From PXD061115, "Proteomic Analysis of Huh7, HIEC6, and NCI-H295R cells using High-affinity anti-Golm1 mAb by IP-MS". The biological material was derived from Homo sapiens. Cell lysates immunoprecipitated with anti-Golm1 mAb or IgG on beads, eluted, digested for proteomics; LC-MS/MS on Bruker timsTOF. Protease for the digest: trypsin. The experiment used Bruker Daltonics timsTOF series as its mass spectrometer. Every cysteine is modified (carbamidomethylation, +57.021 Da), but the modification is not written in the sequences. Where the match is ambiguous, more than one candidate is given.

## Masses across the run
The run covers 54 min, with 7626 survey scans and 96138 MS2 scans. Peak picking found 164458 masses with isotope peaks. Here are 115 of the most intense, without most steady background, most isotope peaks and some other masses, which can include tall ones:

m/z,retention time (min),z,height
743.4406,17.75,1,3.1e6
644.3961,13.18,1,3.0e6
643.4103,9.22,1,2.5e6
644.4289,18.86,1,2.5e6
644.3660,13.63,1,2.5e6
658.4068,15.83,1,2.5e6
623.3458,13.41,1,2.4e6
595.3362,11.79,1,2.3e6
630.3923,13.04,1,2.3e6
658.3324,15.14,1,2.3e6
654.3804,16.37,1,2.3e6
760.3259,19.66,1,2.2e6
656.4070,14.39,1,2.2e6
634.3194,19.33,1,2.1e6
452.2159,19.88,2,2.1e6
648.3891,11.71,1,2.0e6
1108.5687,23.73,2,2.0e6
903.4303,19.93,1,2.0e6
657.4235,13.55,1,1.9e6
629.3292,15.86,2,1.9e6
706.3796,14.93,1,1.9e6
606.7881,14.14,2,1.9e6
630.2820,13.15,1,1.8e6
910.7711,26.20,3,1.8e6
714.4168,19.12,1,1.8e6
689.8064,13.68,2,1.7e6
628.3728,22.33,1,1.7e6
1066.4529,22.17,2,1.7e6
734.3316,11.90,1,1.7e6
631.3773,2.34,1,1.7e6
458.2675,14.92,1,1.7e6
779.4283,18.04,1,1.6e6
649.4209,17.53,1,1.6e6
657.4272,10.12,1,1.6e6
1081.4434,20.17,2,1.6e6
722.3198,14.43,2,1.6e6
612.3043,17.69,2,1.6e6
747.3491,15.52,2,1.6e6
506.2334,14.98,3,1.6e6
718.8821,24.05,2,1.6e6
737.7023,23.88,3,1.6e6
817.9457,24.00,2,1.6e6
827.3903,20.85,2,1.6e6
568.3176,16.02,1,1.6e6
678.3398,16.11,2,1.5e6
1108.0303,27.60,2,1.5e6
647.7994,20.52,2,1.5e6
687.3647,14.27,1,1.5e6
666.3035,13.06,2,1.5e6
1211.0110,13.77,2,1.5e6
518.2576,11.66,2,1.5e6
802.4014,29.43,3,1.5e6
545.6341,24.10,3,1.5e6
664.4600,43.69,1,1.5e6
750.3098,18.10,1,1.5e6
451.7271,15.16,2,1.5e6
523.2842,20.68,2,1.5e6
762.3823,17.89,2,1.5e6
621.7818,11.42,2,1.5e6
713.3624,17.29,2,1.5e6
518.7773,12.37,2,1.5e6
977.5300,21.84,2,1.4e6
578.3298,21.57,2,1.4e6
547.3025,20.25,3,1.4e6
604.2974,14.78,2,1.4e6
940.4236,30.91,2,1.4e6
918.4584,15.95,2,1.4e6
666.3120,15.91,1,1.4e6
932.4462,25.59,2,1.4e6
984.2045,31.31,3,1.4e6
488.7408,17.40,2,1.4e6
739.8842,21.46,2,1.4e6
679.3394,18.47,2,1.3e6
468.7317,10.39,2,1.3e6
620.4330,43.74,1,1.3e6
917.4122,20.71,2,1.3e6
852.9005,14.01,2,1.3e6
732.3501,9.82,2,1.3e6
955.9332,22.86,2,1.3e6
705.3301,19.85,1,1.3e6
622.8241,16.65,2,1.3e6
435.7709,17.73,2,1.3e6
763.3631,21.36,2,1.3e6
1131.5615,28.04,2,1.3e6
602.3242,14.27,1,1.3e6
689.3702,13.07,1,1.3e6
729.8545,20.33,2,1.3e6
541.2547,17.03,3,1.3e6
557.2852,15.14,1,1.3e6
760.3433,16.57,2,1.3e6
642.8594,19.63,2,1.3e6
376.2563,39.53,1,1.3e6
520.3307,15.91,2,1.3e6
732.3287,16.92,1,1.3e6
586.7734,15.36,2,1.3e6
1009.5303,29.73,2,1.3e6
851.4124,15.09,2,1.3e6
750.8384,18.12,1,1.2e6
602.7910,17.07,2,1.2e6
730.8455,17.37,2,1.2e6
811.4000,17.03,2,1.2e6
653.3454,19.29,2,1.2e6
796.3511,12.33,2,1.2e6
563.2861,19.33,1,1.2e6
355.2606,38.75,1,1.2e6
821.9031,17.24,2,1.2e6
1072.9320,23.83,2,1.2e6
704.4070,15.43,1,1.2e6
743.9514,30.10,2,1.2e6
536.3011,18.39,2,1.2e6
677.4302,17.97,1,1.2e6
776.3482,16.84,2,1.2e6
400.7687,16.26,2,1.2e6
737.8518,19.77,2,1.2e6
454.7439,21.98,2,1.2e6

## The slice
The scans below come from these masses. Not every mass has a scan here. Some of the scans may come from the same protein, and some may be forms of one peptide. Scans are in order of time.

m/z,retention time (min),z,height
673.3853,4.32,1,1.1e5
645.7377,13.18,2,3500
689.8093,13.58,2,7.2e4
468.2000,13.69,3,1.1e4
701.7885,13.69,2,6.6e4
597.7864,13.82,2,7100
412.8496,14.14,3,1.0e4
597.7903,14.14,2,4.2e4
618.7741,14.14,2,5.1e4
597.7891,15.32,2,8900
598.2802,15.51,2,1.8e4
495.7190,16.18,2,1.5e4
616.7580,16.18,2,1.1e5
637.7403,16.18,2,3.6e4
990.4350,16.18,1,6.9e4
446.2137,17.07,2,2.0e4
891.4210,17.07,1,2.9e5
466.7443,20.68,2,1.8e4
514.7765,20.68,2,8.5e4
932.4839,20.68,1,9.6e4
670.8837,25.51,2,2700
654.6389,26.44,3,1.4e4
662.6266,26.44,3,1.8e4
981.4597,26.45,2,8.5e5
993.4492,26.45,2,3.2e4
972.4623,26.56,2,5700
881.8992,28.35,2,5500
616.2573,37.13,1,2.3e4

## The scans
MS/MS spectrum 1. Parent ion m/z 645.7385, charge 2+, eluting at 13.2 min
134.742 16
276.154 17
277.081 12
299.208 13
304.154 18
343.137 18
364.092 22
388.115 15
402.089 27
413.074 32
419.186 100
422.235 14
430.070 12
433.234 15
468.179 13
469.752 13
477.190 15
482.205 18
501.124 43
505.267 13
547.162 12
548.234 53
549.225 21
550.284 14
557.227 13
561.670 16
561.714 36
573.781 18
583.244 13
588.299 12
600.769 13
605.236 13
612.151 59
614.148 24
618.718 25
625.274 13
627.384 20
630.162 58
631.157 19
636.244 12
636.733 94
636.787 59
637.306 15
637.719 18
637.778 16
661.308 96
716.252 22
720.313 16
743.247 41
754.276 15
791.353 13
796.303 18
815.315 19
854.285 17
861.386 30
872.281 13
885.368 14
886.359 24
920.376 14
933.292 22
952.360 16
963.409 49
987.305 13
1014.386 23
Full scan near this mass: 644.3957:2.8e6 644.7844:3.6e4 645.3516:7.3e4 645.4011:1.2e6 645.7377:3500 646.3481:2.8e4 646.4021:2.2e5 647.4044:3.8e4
Shortlist:
1. EM[+15.9949]EAELEDER and an aluminium ion in place of three protons (+23.958 Da), position not fixed by the fragments 90%
Source protein: Myosin-9 (MYH9, P35579)
Annotated peaks:
  277.081 b2
  304.154 y2
  402.089 a3
  419.186 y3
  501.124 b4
  548.234 y4
  612.151 b5-H2O
  630.162 b5
  636.733 p-H2O^2
  661.308 y5
  743.247 b6
  854.285 b7-H2O
  861.386 y7
  872.281 b7
  987.305 b8
  1014.386 y8

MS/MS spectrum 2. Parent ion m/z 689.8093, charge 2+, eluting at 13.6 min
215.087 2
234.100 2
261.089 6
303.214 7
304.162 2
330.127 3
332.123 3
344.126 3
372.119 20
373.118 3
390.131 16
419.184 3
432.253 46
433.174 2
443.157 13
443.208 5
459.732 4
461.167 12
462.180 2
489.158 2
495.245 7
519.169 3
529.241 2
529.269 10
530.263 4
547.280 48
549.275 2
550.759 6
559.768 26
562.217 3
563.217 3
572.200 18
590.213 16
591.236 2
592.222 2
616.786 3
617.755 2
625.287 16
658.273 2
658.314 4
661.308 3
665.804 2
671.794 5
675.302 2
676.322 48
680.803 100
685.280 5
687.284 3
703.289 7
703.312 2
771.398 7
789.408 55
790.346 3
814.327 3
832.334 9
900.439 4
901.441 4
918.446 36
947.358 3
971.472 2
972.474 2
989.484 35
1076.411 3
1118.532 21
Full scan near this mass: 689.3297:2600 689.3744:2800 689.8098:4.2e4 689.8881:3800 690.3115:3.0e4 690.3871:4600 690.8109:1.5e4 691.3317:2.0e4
Shortlist:
1. EMEAELEDERK 99%
Source protein: Myosin-9 (MYH9, P35579)
Annotated peaks:
  261.089 b2
  303.214 y2
  330.127 internal-EAE
  332.123 internal-MEA
  372.119 b3-H2O
  390.131 b3
  432.253 y3
  433.174 a4
  443.157 b4-H2O
  443.208 internal-EAEL
  459.732 y7^2
  461.167 b4
  495.245 y8^2
  529.269 y4-H2O
  547.280 y4
  550.759 y9-H2O^2
  559.768 y9^2
  562.217 a5
  572.200 b5-H2O
  590.213 b5
  625.287 y10^2
  658.314 y5-H2O
  675.302 a6
  676.322 y5
  680.803 p-H2O^2
  685.280 b6-H2O
  703.289 b6
  771.398 y6-H2O
  789.408 y6
  814.327 b7-H2O
  832.334 b7
  900.439 y7-H2O
  901.441 y7-H2O 13C
  918.446 y7
  947.358 b8
  971.472 y8-H2O
  972.474 y8-H2O 13C
  989.484 y8
  1076.411 b9
  1118.532 y9

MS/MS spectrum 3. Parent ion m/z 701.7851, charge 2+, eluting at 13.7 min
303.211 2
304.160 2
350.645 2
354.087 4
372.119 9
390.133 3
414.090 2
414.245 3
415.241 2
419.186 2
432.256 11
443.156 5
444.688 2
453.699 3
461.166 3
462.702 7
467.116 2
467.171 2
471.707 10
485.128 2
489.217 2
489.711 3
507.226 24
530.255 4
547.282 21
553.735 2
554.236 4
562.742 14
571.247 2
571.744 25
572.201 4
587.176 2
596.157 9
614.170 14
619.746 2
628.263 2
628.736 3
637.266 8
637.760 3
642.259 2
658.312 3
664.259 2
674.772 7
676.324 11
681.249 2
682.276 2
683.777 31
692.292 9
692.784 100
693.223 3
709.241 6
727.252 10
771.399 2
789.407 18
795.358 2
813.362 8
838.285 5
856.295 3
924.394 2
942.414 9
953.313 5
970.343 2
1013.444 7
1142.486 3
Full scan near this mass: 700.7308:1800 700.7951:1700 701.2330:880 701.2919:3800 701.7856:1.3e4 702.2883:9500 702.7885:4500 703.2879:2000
Compared with scan 2, the neutral mass is about 23.95 Da heavier. Recurring here: scan 2's b3, b4, y2, y3, y4, y5 and y6. Moved by the same mass, divided by the ion's charge: that scan's b5 to 614.170, b6 to 727.252, b7 to 856.295, y7 to 942.414, y7^2 to 471.707.
Shortlist:
1. EMEAELEDERK plus an aluminium ion in place of three protons (+23.958 Da), site not determined 90%
Source protein: Myosin-9 (MYH9, P35579)
Annotated peaks:
  303.211 y2
  354.087 internal-EAE[+23.9581]
  372.119 b3-H2O
  390.133 b3
  414.245 y3-H2O
  432.256 y3
  443.156 b4-H2O
  461.166 b4
  462.702 y7-H2O^2
  467.171 internal-EAE[+23.9581]L
  471.707 y7^2
  485.128 internal-MEAE[+23.9581]
  507.226 y8^2
  530.255 y4-NH3
  547.282 y4
  562.742 y9-H2O^2
  571.744 y9^2
  596.157 b5-H2O
  614.170 b5
  628.263 y10-H2O^2
  628.736 b10^2
  637.266 y10^2
  658.312 y5-H2O
  676.324 y5
  692.784 p-H2O^2
  709.241 b6-H2O
  727.252 b6
  771.399 y6-H2O
  789.407 y6
  838.285 b7-H2O
  856.295 b7
  924.394 y7-H2O
  942.414 y7
  953.313 b8-H2O
  1013.444 y8
  1142.486 y9

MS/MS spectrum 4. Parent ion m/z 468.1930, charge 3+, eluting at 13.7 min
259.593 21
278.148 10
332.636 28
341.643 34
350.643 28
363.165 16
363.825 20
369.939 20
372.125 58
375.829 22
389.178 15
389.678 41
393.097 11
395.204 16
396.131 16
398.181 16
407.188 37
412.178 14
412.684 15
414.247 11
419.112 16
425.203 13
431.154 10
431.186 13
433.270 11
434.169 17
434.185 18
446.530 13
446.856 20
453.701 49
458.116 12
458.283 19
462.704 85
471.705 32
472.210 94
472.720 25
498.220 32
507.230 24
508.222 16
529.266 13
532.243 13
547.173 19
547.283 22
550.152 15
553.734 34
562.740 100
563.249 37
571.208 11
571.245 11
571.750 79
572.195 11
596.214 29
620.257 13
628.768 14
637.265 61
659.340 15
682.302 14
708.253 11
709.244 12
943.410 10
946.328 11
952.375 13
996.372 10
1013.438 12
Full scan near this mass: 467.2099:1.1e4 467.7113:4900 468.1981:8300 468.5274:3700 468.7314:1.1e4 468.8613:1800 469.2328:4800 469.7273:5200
Same neutral mass as scan 3, in a different charge state and at about the same time. A modification may sit on another residue here, which would move the fragments between the two sites. Shared peaks include that scan's y4, y7^2, y8, y8^2, y9^2 and y10^2.
Shortlist:
1. EMEAELEDERK with an aluminium ion in place of three protons (+23.958 Da) (unlocalised) 90%
Source protein: Myosin-9 (MYH9, P35579)
Annotated peaks:
  341.643 y5-H2O^2
  350.643 y5^2
  372.125 b3-H2O
  396.131 internal-ELE[+23.9581]
  398.181 y6-H2O^2
  407.188 y6^2
  414.247 y3-H2O
  462.704 y7-H2O^2
  471.705 y7^2
  498.220 y8-H2O^2
  507.230 y8^2
  529.266 y4-H2O
  547.283 y4
  562.740 y9-H2O^2
  571.750 y9^2
  572.195 b5-H2O
  628.768 y10-NH3^2
  637.265 y10^2
  1013.438 y8

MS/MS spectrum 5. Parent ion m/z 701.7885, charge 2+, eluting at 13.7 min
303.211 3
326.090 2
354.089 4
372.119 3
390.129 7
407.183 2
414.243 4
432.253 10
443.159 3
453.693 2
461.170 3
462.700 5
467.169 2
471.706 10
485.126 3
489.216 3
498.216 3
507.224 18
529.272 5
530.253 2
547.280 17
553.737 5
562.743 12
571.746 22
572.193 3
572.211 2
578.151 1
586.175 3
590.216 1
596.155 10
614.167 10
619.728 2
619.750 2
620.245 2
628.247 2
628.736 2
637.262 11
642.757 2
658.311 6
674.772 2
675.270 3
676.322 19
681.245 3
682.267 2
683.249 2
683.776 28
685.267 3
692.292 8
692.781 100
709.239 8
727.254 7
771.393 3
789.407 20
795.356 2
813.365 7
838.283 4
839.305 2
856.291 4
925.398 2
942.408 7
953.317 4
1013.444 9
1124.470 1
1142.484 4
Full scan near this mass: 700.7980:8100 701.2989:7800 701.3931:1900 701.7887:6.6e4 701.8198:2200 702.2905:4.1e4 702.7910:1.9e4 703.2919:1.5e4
The same neutral mass as scan 4, at another charge and at about the same time. A modification may sit on another residue here, which would move the fragments between the two sites. Recurring here: scan 4's y4, y7^2, y8, y8^2, y9^2 and y10^2.
Shortlist:
1. EMEAELEDERK and an aluminium ion in place of three protons (+23.958 Da), position not fixed by the fragments 90%
Source protein: Myosin-9 (MYH9, P35579)
Annotated peaks:
  303.211 y2
  372.119 b3-H2O
  390.129 b3
  414.243 y3-H2O
  432.253 y3
  443.159 b4-H2O
  461.170 b4
  462.700 y7-H2O^2
  467.169 internal-EAE[+23.9581]L
  471.706 y7^2
  485.126 internal-MEAE[+23.9581]
  498.216 y8-H2O^2
  507.224 y8^2
  529.272 y4-H2O
  530.253 y4-NH3
  547.280 y4
  562.743 y9-H2O^2
  571.746 y9^2
  586.175 a5
  596.155 b5-H2O
  614.167 b5
  619.728 b10-H2O^2
  628.736 b10^2
  637.262 y10^2
  658.311 y5-H2O
  676.322 y5
  692.781 p-H2O^2
  709.239 b6-H2O
  727.254 b6
  771.393 y6-H2O
  789.407 y6
  838.283 b7-H2O
  856.291 b7
  942.408 y7
  953.317 b8-H2O
  1013.444 y8
  1124.470 y9-H2O
  1142.484 y9

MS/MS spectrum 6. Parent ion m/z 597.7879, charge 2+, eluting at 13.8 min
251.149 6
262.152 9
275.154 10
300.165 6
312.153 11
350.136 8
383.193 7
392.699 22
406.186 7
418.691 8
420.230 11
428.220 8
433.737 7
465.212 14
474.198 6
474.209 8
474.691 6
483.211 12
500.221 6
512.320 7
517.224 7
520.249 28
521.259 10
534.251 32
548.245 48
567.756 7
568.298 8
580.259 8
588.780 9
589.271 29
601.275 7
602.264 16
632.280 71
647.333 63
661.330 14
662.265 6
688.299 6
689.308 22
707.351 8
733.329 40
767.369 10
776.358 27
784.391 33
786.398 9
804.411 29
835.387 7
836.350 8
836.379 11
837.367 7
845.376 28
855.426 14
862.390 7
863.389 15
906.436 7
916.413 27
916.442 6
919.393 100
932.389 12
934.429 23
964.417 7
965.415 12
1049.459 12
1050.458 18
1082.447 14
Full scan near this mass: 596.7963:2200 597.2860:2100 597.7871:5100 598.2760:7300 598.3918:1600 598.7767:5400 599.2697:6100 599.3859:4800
Shortlist:
1. D[-18.0106]LEAHIDSANK 60%
2. DLE[-18.0106]AHIDSANK 30%
The fragments leave the site open.
Source protein: Myosin-9 (MYH9, P35579)
Annotated peaks, taking the likeliest candidate:
  312.153 a3
  392.699 y7^2
  428.220 y8^2
  517.224 y5-NH3
  520.249 a5
  534.251 y5
  548.245 b5
  588.780 p-H2O^2
  589.271 p-NH3^2
  647.333 y6
  661.330 b6
  767.369 y7-NH3
  776.358 b7
  784.391 y7
  845.376 b8-H2O
  855.426 y8
  863.389 b8
  906.436 a9
  916.413 b9-H2O
  934.429 b9

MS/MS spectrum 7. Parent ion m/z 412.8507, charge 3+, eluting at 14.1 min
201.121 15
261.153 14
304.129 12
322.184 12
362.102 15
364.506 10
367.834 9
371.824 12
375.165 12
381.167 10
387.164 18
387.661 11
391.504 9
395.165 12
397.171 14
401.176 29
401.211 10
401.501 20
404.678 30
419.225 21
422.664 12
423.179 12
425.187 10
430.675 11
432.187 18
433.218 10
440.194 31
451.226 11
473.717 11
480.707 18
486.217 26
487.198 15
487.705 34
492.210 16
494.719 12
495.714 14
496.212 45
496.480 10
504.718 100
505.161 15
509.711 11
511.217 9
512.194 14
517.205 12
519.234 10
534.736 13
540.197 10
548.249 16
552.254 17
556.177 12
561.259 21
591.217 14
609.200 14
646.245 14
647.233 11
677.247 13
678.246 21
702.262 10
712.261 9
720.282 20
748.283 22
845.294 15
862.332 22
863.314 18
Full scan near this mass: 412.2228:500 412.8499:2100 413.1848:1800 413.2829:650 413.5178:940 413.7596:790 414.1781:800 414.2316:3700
Shortlist:
1. DLEAHIDSANK with an aluminium ion in place of three protons (+23.958 Da) (unlocalised) 90%
Source protein: Myosin-9 (MYH9, P35579)
Annotated peaks:
  201.121 a2
  261.153 y2
  322.184 internal-AHI
  401.211 y4-H2O
  404.678 y7^2
  419.225 y4
  440.194 y8^2
  451.226 internal-LEAH
  495.714 y9-H2O^2
  496.212 y9-NH3^2
  504.718 y9^2
  540.197 y5-H2O
  548.249 b5-H2O
  552.254 y10-H2O^2
  561.259 y10^2

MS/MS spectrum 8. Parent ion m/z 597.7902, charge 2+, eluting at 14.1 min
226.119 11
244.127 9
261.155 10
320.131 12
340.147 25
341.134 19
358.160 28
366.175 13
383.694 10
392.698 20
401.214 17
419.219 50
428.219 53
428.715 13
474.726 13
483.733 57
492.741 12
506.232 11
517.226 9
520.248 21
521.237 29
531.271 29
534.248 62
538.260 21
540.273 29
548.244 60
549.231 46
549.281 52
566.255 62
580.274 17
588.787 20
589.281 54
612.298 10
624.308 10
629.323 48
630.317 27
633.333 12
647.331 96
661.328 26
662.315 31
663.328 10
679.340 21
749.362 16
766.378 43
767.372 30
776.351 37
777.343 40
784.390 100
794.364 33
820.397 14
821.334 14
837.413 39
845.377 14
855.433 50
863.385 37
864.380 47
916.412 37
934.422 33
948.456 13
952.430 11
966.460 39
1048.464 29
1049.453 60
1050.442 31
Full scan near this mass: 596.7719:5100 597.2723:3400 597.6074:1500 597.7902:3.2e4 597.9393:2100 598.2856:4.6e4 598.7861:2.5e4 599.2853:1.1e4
Shortlist: unknown

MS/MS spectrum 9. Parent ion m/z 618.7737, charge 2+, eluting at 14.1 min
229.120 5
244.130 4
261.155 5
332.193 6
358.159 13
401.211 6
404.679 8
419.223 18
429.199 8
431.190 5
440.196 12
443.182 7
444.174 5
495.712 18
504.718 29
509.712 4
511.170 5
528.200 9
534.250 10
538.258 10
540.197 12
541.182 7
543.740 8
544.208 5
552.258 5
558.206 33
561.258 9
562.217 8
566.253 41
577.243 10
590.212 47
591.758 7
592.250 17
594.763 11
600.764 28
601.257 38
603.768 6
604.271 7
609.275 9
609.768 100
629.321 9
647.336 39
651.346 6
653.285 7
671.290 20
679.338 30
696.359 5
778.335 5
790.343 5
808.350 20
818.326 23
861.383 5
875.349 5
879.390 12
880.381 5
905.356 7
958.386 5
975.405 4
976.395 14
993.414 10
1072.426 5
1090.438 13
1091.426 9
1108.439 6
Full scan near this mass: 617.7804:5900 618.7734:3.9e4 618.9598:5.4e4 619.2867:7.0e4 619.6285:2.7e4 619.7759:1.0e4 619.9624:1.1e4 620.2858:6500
Same neutral mass as scan 7, in a different charge state and at about the same time. The peaks in common include that scan's y2, y4, y7^2, y8^2, y9^2 and y10^2.
Shortlist:
1. DLEAHIDSANK with an aluminium ion in place of three protons (+23.958 Da) (unlocalised) 90%
Source protein: Myosin-9 (MYH9, P35579)
Annotated peaks:
  229.120 b2
  244.130 y2-NH3
  261.155 y2
  332.193 y3
  358.159 b3
  401.211 y4-H2O
  404.679 y7^2
  419.223 y4
  429.199 b4
  431.190 y8-H2O^2
  440.196 y8^2
  444.174 b8-H2O^2
  495.712 y9-H2O^2
  504.718 y9^2
  538.258 a5
  540.197 y5-H2O
  541.182 y5-NH3
  552.258 y10-H2O^2
  558.206 y5
  561.258 y10^2
  566.253 b5
  609.768 p-H2O^2
  651.346 a6
  653.285 y6-H2O
  671.290 y6
  679.338 b6
  790.343 y7-H2O
  808.350 y7
  818.326 b7
  861.383 y8-H2O
  879.390 y8
  905.356 b8
  958.386 b9-H2O
  976.395 b9
  1072.426 b10-H2O
  1090.438 b10

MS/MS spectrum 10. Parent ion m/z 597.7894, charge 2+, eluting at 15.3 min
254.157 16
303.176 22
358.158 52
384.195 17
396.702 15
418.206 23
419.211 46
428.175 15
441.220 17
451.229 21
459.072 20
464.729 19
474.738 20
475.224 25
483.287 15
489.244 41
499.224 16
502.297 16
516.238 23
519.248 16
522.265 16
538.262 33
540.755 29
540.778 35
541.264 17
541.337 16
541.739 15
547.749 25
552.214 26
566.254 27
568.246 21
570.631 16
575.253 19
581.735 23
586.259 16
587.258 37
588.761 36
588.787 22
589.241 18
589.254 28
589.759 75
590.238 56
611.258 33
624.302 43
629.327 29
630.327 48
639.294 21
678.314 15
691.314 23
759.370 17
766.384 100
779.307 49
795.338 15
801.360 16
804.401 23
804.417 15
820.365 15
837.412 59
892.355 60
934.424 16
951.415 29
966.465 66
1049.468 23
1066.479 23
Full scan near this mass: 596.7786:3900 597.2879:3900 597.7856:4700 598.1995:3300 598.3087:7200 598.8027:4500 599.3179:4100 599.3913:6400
Relative to scan 9, this peptide measures about 41.97 Da lighter. Shared peaks include scan 9's b3 and b5. Shifted by that mass: scan 9's b9 to 934.424, y5 to 516.238, y6 to 629.327, y7 to 766.384, y8 to 837.412.
Shortlist:
1. DLEAHID[-18.0106]SANK 50%
2. DLEAHIDS[-18.0106]ANK 35%
The fragments leave the site open.
Source protein: Myosin-9 (MYH9, P35579)
Annotated peaks, taking the likeliest candidate:
  358.158 b3
  419.211 y8^2
  451.229 internal-LEAH
  474.738 y9-H2O^2
  475.224 y9-NH3^2
  499.224 y5-NH3
  516.238 y5
  538.262 a5
  566.254 b5
  588.787 p-H2O^2
  629.327 y6
  766.384 y7
  837.412 y8
  934.424 b9
  966.465 y9

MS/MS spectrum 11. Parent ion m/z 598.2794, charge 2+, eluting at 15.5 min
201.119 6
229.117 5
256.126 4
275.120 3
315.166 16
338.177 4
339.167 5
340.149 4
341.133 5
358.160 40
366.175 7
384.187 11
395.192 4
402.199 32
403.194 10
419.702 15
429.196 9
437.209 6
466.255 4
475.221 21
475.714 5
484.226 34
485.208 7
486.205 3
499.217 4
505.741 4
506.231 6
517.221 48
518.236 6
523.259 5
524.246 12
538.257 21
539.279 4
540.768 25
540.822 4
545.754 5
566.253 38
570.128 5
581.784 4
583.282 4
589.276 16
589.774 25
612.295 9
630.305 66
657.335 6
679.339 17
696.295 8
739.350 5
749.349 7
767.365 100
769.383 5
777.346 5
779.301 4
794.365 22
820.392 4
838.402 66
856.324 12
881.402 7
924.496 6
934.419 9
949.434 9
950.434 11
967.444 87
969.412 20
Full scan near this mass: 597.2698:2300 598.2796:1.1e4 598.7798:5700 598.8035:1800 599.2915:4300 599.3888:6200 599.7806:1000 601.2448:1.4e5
Against scan 7, the neutral mass is about 40.99 Da lighter. Moved by the same mass, divided by the ion's charge: scan 7's y7^2 to 384.187, y8^2 to 419.702, y9^2 to 484.226, y10^2 to 540.768.
Shortlist:
1. DLEAHIDSAN[-17.0265]K 75%
Source protein: Myosin-9 (MYH9, P35579), if the peptide is right
Annotated peaks:
  201.119 a2
  229.117 b2
  315.166 y3
  340.149 b3-H2O
  358.160 b3
  366.175 internal-HID
  384.187 y7^2
  402.199 y4
  419.702 y8^2
  429.196 b4
  475.221 y9-H2O^2
  475.714 y9-NH3^2
  484.226 y9^2
  499.217 y5-H2O
  517.221 y5
  538.257 a5
  540.768 y10^2
  566.253 b5
  589.276 p-H2O^2
  589.774 p-NH3^2
  612.295 y6-H2O
  630.305 y6
  679.339 b6
  749.349 y7-H2O
  767.365 y7
  794.365 b7
  820.392 y8-H2O
  838.402 y8
  881.402 b8
  934.419 b9-H2O
  949.434 y9-H2O
  967.444 y9

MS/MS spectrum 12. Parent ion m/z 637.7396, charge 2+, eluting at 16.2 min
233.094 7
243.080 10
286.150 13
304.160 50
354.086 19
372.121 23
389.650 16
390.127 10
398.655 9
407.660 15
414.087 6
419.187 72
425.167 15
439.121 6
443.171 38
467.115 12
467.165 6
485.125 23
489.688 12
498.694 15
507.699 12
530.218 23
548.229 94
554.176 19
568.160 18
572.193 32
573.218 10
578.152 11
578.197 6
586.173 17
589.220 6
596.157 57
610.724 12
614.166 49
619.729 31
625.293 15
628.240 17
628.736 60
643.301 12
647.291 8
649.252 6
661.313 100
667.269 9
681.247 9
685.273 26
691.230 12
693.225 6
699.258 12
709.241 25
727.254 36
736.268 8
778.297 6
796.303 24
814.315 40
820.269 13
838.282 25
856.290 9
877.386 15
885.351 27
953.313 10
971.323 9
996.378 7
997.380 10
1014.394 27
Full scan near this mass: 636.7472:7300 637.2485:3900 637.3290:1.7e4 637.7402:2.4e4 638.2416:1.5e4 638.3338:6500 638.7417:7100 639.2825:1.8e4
Relative to scan 1, the neutral mass is about 16.00 Da lighter. Shared peaks include scan 1's y2, y3, y4, y5 and y8. Shifted by that mass: scan 1's b5 to 614.166, b6 to 727.254, b7 to 856.290, b8 to 971.323.
Shortlist:
1. EMEAELEDER and an aluminium ion in place of three protons (+23.958 Da), position not fixed by the fragments 90%
Source protein: Myosin-9 (MYH9, P35579)
Annotated peaks:
  233.094 a2
  243.080 b2-H2O
  286.150 y2-H2O
  304.160 y2
  354.086 internal-EAE[+23.9581]
  372.121 b3-H2O
  390.127 b3
  398.655 y6-H2O^2
  407.660 y6^2
  419.187 y3
  485.125 internal-MEAE[+23.9581]
  498.694 y8-H2O^2
  507.699 y8^2
  530.218 y4-H2O
  548.229 y4
  573.218 y9^2
  586.173 a5
  596.157 b5-H2O
  614.166 b5
  628.736 p-H2O^2
  643.301 y5-H2O
  661.313 y5
  699.258 a6
  709.241 b6-H2O
  727.254 b6
  796.303 y6-H2O
  814.315 y6
  838.282 b7-H2O
  856.290 b7
  885.351 y7
  953.313 b8-H2O
  971.323 b8
  996.378 y8-H2O
  1014.394 y8

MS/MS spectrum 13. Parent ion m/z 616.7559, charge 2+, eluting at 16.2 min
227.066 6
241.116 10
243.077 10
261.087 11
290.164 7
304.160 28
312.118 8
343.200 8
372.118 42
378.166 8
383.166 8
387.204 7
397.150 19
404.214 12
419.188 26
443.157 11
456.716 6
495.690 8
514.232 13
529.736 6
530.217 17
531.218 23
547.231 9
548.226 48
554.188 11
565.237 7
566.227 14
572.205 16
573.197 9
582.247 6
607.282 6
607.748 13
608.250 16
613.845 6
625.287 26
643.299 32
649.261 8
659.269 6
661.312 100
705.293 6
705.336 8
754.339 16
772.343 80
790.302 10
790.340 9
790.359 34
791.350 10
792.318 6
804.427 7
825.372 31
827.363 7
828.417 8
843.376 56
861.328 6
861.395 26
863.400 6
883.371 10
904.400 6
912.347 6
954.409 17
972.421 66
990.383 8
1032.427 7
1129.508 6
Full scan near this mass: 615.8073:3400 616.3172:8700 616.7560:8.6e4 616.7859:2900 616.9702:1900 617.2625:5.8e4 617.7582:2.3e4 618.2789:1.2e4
Relative to scan 12, this peptide measures about 41.97 Da lighter. The peaks in common include that scan's y2, y3, y4 and y5. Moved by the same mass: scan 12's b5 to 572.205, y6 to 772.343, y7 to 843.376, y8 to 972.421.
Shortlist:
1. EMEAE[-18.0106]LEDER 90%
Source protein: Myosin-9 (MYH9, P35579)
Annotated peaks:
  243.077 b2-H2O
  261.087 b2
  304.160 y2
  312.118 internal-EAE[-18.0106]
  372.118 b3-H2O
  378.166 y6-NH3^2
  419.188 y3
  443.157 b4-H2O
  530.217 y4-H2O
  548.226 y4
  554.188 b5-H2O
  572.205 b5
  607.748 p-H2O^2
  608.250 p-NH3^2
  643.299 y5-H2O
  661.312 y5
  754.339 y6-H2O
  772.343 y6
  825.372 y7-H2O
  843.376 y7
  954.409 y8-H2O
  972.421 y8

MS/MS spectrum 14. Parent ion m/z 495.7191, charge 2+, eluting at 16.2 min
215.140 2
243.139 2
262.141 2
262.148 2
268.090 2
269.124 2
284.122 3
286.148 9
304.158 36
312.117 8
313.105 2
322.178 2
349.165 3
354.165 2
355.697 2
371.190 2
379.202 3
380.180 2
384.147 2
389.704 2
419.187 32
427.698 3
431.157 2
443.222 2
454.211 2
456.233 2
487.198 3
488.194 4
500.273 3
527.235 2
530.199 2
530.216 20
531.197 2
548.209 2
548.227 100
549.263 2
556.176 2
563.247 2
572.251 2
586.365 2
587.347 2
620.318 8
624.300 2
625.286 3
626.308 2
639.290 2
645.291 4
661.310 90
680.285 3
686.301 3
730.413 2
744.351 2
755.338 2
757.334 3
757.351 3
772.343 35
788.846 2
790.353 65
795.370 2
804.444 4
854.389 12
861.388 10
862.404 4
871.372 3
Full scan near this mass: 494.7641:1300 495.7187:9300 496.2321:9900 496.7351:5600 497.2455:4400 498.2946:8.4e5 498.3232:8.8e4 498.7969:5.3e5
Against scan 13, the neutral mass is about 242.07 Da lighter. The two peak together, so the shorter may have broken off the longer in the ion source. Recurring here: scan 13's y2, y3, y4 and y5.
Shortlist:
1. EAELEDER 99%
Source protein: Myosin-9 (MYH9, P35579) (or a close relative)
Annotated peaks:
  286.148 y2-H2O
  304.158 y2
  312.117 b3-H2O
  419.187 y3
  487.198 internal-ELED
  530.216 y4-H2O
  531.197 y4-NH3
  548.227 y4
  572.251 b5
  661.310 y5
  772.343 y6-H2O
  790.353 y6
  861.388 y7

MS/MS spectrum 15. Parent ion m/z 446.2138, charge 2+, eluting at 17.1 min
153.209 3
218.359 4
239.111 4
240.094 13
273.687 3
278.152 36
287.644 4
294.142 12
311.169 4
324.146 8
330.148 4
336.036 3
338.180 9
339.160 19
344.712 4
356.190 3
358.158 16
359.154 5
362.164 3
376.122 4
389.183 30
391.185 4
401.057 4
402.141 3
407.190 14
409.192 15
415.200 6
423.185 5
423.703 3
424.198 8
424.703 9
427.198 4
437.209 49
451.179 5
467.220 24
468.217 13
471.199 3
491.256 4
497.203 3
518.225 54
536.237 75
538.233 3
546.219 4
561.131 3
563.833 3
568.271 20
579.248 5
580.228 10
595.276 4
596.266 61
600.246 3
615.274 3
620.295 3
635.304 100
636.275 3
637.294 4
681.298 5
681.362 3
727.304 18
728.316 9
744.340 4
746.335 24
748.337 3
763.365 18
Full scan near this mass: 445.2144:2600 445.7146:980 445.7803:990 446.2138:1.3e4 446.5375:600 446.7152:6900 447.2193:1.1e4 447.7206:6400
Shortlist:
1. QQVEEMK 99%
Source protein: Myosin-9 (MYH9, P35579)
Annotated peaks:
  239.111 b2-H2O
  240.094 b2-NH3
  278.152 y2
  338.180 b3-H2O
  339.160 b3-NH3
  356.190 b3
  358.158 internal-VEE
  389.183 y3-H2O
  407.190 y3
  437.209 p-H2O^2
  467.220 b4-H2O
  518.225 y4-H2O
  536.237 y4
  596.266 b5-H2O
  635.304 y5
  727.304 b6-H2O
  746.335 y6-NH3
  763.365 y6

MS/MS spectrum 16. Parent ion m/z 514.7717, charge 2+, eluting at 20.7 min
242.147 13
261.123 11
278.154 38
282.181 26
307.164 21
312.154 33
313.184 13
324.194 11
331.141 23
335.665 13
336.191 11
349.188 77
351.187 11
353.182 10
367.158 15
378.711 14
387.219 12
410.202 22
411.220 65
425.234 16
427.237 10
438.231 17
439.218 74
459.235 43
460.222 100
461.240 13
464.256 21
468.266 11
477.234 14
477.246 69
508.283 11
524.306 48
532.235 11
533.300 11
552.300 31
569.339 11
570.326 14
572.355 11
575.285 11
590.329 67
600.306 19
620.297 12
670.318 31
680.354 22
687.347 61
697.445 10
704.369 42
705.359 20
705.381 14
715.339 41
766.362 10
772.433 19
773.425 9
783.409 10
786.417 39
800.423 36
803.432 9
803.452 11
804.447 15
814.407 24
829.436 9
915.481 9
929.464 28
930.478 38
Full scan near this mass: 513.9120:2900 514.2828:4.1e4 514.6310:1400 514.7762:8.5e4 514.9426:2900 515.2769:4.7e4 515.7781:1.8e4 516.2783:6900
Shortlist: no reliable match

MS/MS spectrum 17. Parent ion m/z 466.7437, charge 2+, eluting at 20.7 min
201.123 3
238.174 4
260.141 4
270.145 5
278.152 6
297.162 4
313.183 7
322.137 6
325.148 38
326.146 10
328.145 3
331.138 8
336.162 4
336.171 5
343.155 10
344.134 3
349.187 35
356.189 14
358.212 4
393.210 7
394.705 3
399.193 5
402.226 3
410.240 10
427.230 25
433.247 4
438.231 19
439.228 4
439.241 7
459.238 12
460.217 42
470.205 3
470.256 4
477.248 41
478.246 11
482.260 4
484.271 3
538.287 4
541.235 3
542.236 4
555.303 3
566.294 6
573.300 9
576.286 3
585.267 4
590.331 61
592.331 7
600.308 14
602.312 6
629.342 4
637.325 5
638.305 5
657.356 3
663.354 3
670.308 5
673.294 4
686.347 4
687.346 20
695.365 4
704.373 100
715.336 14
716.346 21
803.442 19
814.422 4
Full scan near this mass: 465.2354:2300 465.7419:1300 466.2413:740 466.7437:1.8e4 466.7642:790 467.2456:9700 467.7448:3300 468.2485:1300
Shortlist:
1. EVNLQAMK 99%
Source protein: Myosin-9 (MYH9, P35579)
Annotated peaks:
  201.123 a2
  260.141 y2-H2O
  278.152 y2
  325.148 b3-H2O
  349.187 y3
  356.189 internal-NLQ
  402.226 y7^2
  427.230 internal-NLQA
  438.231 b4-H2O
  459.238 y4-H2O
  460.217 y4-NH3
  477.248 y4
  566.294 b5-H2O
  573.300 y5-NH3
  590.331 y5
  637.325 b6-H2O
  687.346 y6-NH3
  704.373 y6
  803.442 y7

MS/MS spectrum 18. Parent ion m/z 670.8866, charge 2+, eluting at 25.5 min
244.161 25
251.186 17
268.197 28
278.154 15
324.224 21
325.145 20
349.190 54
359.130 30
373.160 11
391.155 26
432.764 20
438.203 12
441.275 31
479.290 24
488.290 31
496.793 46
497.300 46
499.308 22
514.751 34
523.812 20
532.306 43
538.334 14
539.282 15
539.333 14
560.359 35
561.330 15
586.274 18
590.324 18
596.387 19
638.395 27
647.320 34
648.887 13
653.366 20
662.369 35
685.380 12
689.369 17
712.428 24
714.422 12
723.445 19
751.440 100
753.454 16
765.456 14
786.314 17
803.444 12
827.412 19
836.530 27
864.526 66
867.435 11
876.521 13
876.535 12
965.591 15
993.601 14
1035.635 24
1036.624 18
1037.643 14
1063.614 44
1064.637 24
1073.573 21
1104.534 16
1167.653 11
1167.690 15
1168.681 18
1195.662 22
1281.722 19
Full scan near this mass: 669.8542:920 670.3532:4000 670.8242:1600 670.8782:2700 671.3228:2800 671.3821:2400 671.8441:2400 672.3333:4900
Shortlist:
1. [+26.0157]-LRLEVNLQAMK 45%
Source protein: Myosin-9 (MYH9, P35579), if the peptide is right
Annotated peaks:
  278.154 y2
  349.190 y3
  432.764 b7^2
  488.290 b8-NH3^2
  496.793 b8^2
  523.812 b9-NH3^2
  532.306 b9^2
  538.334 b4
  590.324 y5
  662.369 p-NH3^2
  723.445 a6
  751.440 b6
  803.444 y7
  836.530 a7
  864.526 b7
  1063.614 b9

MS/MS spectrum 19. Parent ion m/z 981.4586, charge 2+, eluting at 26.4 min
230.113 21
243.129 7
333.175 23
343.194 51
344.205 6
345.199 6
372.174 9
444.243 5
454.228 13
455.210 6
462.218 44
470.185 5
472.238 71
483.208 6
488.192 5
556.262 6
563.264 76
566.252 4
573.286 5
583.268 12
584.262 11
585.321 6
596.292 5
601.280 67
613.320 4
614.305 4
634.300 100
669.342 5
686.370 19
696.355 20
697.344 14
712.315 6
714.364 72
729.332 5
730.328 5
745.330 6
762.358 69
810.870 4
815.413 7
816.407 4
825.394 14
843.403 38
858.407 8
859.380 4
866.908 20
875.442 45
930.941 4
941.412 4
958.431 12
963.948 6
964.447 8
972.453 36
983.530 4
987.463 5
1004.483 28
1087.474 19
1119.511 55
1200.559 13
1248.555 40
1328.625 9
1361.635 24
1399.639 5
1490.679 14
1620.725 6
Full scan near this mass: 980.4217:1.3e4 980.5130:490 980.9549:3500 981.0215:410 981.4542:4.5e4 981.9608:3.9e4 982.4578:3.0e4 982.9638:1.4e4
Shortlist:
1. TQLEELEDELQATEDAK 99%
Source protein: Myosin-9 (MYH9, P35579) (or a close relative)
Annotated peaks:
  230.113 b2
  333.175 y3
  343.194 b3
  372.174 internal-LEE
  444.243 a4
  454.228 b4-H2O
  455.210 b4-NH3
  462.218 y4
  472.238 b4
  563.264 y5
  573.286 a5
  583.268 b5-H2O
  601.280 b5
  634.300 y6
  686.370 a6
  696.355 b6-H2O
  697.344 b6-NH3
  714.364 b6
  745.330 y7-NH3
  762.358 y7
  815.413 a7
  825.394 b7-H2O
  843.403 b7
  858.407 y8-NH3
  866.908 y15^2
  875.442 y8
  930.941 y16^2
  941.412 b8-NH3
  958.431 b8
  972.453 p-H2O^2
  987.463 y9-NH3
  1004.483 y9
  1087.474 b9
  1119.511 y10
  1200.559 b10
  1248.555 y11
  1328.625 b11
  1361.635 y12
  1399.639 b12
  1490.679 y13

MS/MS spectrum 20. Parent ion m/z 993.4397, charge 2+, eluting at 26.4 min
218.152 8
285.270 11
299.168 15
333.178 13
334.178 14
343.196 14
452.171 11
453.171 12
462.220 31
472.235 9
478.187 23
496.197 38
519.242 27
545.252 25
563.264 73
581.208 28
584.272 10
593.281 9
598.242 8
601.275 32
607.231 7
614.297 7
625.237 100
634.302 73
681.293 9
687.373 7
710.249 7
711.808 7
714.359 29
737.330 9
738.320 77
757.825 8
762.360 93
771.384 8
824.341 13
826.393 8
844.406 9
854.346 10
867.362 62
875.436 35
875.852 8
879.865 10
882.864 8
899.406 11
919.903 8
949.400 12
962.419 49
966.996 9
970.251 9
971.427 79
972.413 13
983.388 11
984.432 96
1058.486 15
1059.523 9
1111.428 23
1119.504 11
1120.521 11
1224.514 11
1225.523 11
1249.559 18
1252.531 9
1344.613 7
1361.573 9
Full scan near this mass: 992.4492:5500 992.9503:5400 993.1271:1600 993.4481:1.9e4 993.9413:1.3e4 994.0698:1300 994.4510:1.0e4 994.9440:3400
Against scan 19, this peptide measures about 23.96 Da heavier. Shared peaks include that scan's b3, y3, y4, y5, y6, y7, y8 and y10. Moved by the same mass: scan 19's b4 to 496.197, b5 to 625.237, b6 to 738.320, b7 to 867.362, b9 to 1111.428.
Shortlist:
1. TQLEELEDELQATEDAK with an aluminium ion in place of three protons (+23.958 Da) (unlocalised) 90%
Source protein: Myosin-9 (MYH9, P35579) (or a close relative)
Annotated peaks:
  218.152 y2
  333.178 y3
  343.196 b3
  462.220 y4
  478.187 b4-H2O
  496.197 b4
  545.252 y5-H2O
  563.264 y5
  607.231 b5-H2O
  625.237 b5
  634.302 y6
  737.330 y13-NH3^2
  738.320 b6
  762.360 y7
  867.362 b7
  875.436 y8
  984.432 p-H2O^2
  1111.428 b9
  1119.504 y10
  1224.514 b10
  1225.523 b10 13C
  1344.613 y12-NH3

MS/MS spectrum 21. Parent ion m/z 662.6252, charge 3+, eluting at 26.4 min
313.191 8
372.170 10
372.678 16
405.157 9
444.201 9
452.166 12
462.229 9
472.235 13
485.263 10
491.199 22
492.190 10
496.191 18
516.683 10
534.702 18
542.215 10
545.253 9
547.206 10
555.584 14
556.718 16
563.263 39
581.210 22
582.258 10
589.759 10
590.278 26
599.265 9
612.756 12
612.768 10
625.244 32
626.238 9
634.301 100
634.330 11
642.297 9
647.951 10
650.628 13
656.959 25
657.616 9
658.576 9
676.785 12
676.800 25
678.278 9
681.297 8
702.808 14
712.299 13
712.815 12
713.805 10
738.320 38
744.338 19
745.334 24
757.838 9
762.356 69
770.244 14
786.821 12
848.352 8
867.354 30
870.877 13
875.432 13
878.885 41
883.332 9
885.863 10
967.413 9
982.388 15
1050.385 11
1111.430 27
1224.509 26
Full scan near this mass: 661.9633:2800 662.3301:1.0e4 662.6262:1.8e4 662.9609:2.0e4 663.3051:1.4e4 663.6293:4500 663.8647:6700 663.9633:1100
The same neutral mass as scan 20, at another charge and at about the same time. A modification may sit on another residue here, which would move the fragments between the two sites. Shared peaks include that scan's b6, b7, b9, b10, y5, y6, y7 and y8.
Shortlist:
1. TQLEELEDELQATEDAK, carrying an aluminium ion in place of three protons (+23.958 Da) at an undetermined site 90%
Source protein: Myosin-9 (MYH9, P35579) (or a close relative)
Annotated peaks:
  372.678 y7-H2O^2
  444.201 y4-H2O
  472.235 b4
  545.253 y5-H2O
  563.263 y5
  625.244 b5
  634.301 y6
  656.959 p-NH3^3
  738.320 b6
  744.338 y7-H2O
  745.334 y7-NH3
  762.356 y7
  867.354 b7
  875.432 y8
  878.885 y15^2
  982.388 b8
  1111.430 b9
  1224.509 b10

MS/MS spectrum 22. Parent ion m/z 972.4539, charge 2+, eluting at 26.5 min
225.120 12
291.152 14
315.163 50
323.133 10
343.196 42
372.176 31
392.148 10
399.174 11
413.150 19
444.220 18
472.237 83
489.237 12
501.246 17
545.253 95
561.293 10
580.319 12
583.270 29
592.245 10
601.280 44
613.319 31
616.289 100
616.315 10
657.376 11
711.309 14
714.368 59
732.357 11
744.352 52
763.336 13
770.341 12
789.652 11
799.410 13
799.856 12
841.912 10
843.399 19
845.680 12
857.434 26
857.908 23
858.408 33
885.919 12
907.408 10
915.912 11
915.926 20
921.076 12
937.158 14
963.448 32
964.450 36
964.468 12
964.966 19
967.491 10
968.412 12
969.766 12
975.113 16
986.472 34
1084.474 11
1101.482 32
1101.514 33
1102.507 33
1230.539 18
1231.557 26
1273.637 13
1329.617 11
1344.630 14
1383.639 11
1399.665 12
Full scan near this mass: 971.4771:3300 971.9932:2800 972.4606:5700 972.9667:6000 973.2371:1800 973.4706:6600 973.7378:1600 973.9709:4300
Shortlist: unassigned

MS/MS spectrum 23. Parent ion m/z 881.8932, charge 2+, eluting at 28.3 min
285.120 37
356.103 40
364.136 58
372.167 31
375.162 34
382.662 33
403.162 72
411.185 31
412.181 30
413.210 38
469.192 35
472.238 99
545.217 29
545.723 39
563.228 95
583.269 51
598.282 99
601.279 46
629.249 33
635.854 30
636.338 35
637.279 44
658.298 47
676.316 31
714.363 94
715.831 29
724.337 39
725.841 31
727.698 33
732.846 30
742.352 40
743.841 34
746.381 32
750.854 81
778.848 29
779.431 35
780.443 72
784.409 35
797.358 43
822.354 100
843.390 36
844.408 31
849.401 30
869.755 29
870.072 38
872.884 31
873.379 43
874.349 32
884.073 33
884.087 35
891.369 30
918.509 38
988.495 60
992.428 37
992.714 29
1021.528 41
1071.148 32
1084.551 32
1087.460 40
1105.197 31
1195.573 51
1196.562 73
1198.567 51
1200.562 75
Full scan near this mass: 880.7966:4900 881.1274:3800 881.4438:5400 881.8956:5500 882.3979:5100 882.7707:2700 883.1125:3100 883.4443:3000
Against scan 19, the neutral mass is about 199.13 Da lighter. Recurring here: that scan's b4, b5, b6, b9 and b10. Shifted by that mass: scan 19's y5 to 364.136 (y3 here), y7 to 563.228 (y5 here), y8 to 676.316 (y6 here).
Shortlist:
1. TQLEELEDELQATED 90%
Source protein: Myosin-9 (MYH9, P35579) (or a close relative)
Annotated peaks:
  364.136 y3
  472.238 b4
  545.217 y5-H2O
  563.228 y5
  583.269 b5-H2O
  601.279 b5
  658.298 y6-H2O
  676.316 y6
  714.363 b6
  872.884 p-H2O^2
  873.379 p-NH3^2
  1087.460 b9
  1200.562 b10

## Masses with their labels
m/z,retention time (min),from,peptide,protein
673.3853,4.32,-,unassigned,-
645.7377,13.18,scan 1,"EM[+15.9949]EAELEDER and an aluminium ion in place of three protons (+23.958 Da), position not fixed by the fragments",MYH9
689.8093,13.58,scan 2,EMEAELEDERK,MYH9
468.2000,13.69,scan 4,"EMEAELEDERK, carrying an aluminium ion in place of three protons (+23.958 Da) at an undetermined site",MYH9
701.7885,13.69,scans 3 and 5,"EMEAELEDERK plus an aluminium ion in place of three protons (+23.958 Da), site not determined",MYH9
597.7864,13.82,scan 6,D[-18.0106]LEAHIDSANK (site uncertain),MYH9
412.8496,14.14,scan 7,DLEAHIDSANK with an aluminium ion in place of three protons (+23.958 Da); the site is not settled,MYH9
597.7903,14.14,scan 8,unassigned,-
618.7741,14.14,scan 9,DLEAHIDSANK with an aluminium ion in place of three protons (+23.958 Da); the site is not settled,MYH9
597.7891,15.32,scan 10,DLEAHID[-18.0106]SANK (site uncertain),MYH9
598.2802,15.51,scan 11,DLEAHIDSAN[-17.0265]K (uncertain),"MYH9, if the peptide is right"
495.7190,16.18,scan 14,EAELEDER,MYH9 (or a close relative)
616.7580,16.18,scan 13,EMEAE[-18.0106]LEDER,MYH9
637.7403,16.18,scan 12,"EMEAELEDER, carrying an aluminium ion in place of three protons (+23.958 Da) at an undetermined site",MYH9
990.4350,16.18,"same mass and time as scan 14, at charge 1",EAELEDER,MYH9 (or a close relative)
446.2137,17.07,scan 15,QQVEEMK,MYH9
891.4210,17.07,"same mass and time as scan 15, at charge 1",QQVEEMK,MYH9
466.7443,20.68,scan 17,EVNLQAMK,MYH9
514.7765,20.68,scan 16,unassigned,-
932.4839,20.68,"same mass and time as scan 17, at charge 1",EVNLQAMK,MYH9
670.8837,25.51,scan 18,[+26.0157]-LRLEVNLQAMK (only a guess),"MYH9, if the peptide is right"
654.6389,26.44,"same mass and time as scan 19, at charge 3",TQLEELEDELQATEDAK,MYH9 (or a close relative)
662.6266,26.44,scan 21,TQLEELEDELQATEDAK with an aluminium ion in place of three protons (+23.958 Da); the site is not settled,MYH9 (or a close relative)
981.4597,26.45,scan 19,TQLEELEDELQATEDAK,MYH9 (or a close relative)
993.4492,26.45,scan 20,"TQLEELEDELQATEDAK, carrying an aluminium ion in place of three protons (+23.958 Da) at an undetermined site",MYH9 (or a close relative)
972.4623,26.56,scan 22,unassigned,-
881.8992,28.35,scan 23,TQLEELEDELQATED,MYH9 (or a close relative)
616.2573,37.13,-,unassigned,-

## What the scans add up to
- Scans 1, 2, 3, 4, 5, 6, 7, 9, 10, 12, 13, 14, 15, 17, 19, 20, 21 and 23: 8 peptides of Myosin-9 (MYH9, P35579). These scans cover residues 1532-1555, 1559-1566, 1593-1603 and 1621-1631 of its 1960 residues. 3 of the peptides could also come from a close relative. Scans 11 and 18 may belong here too.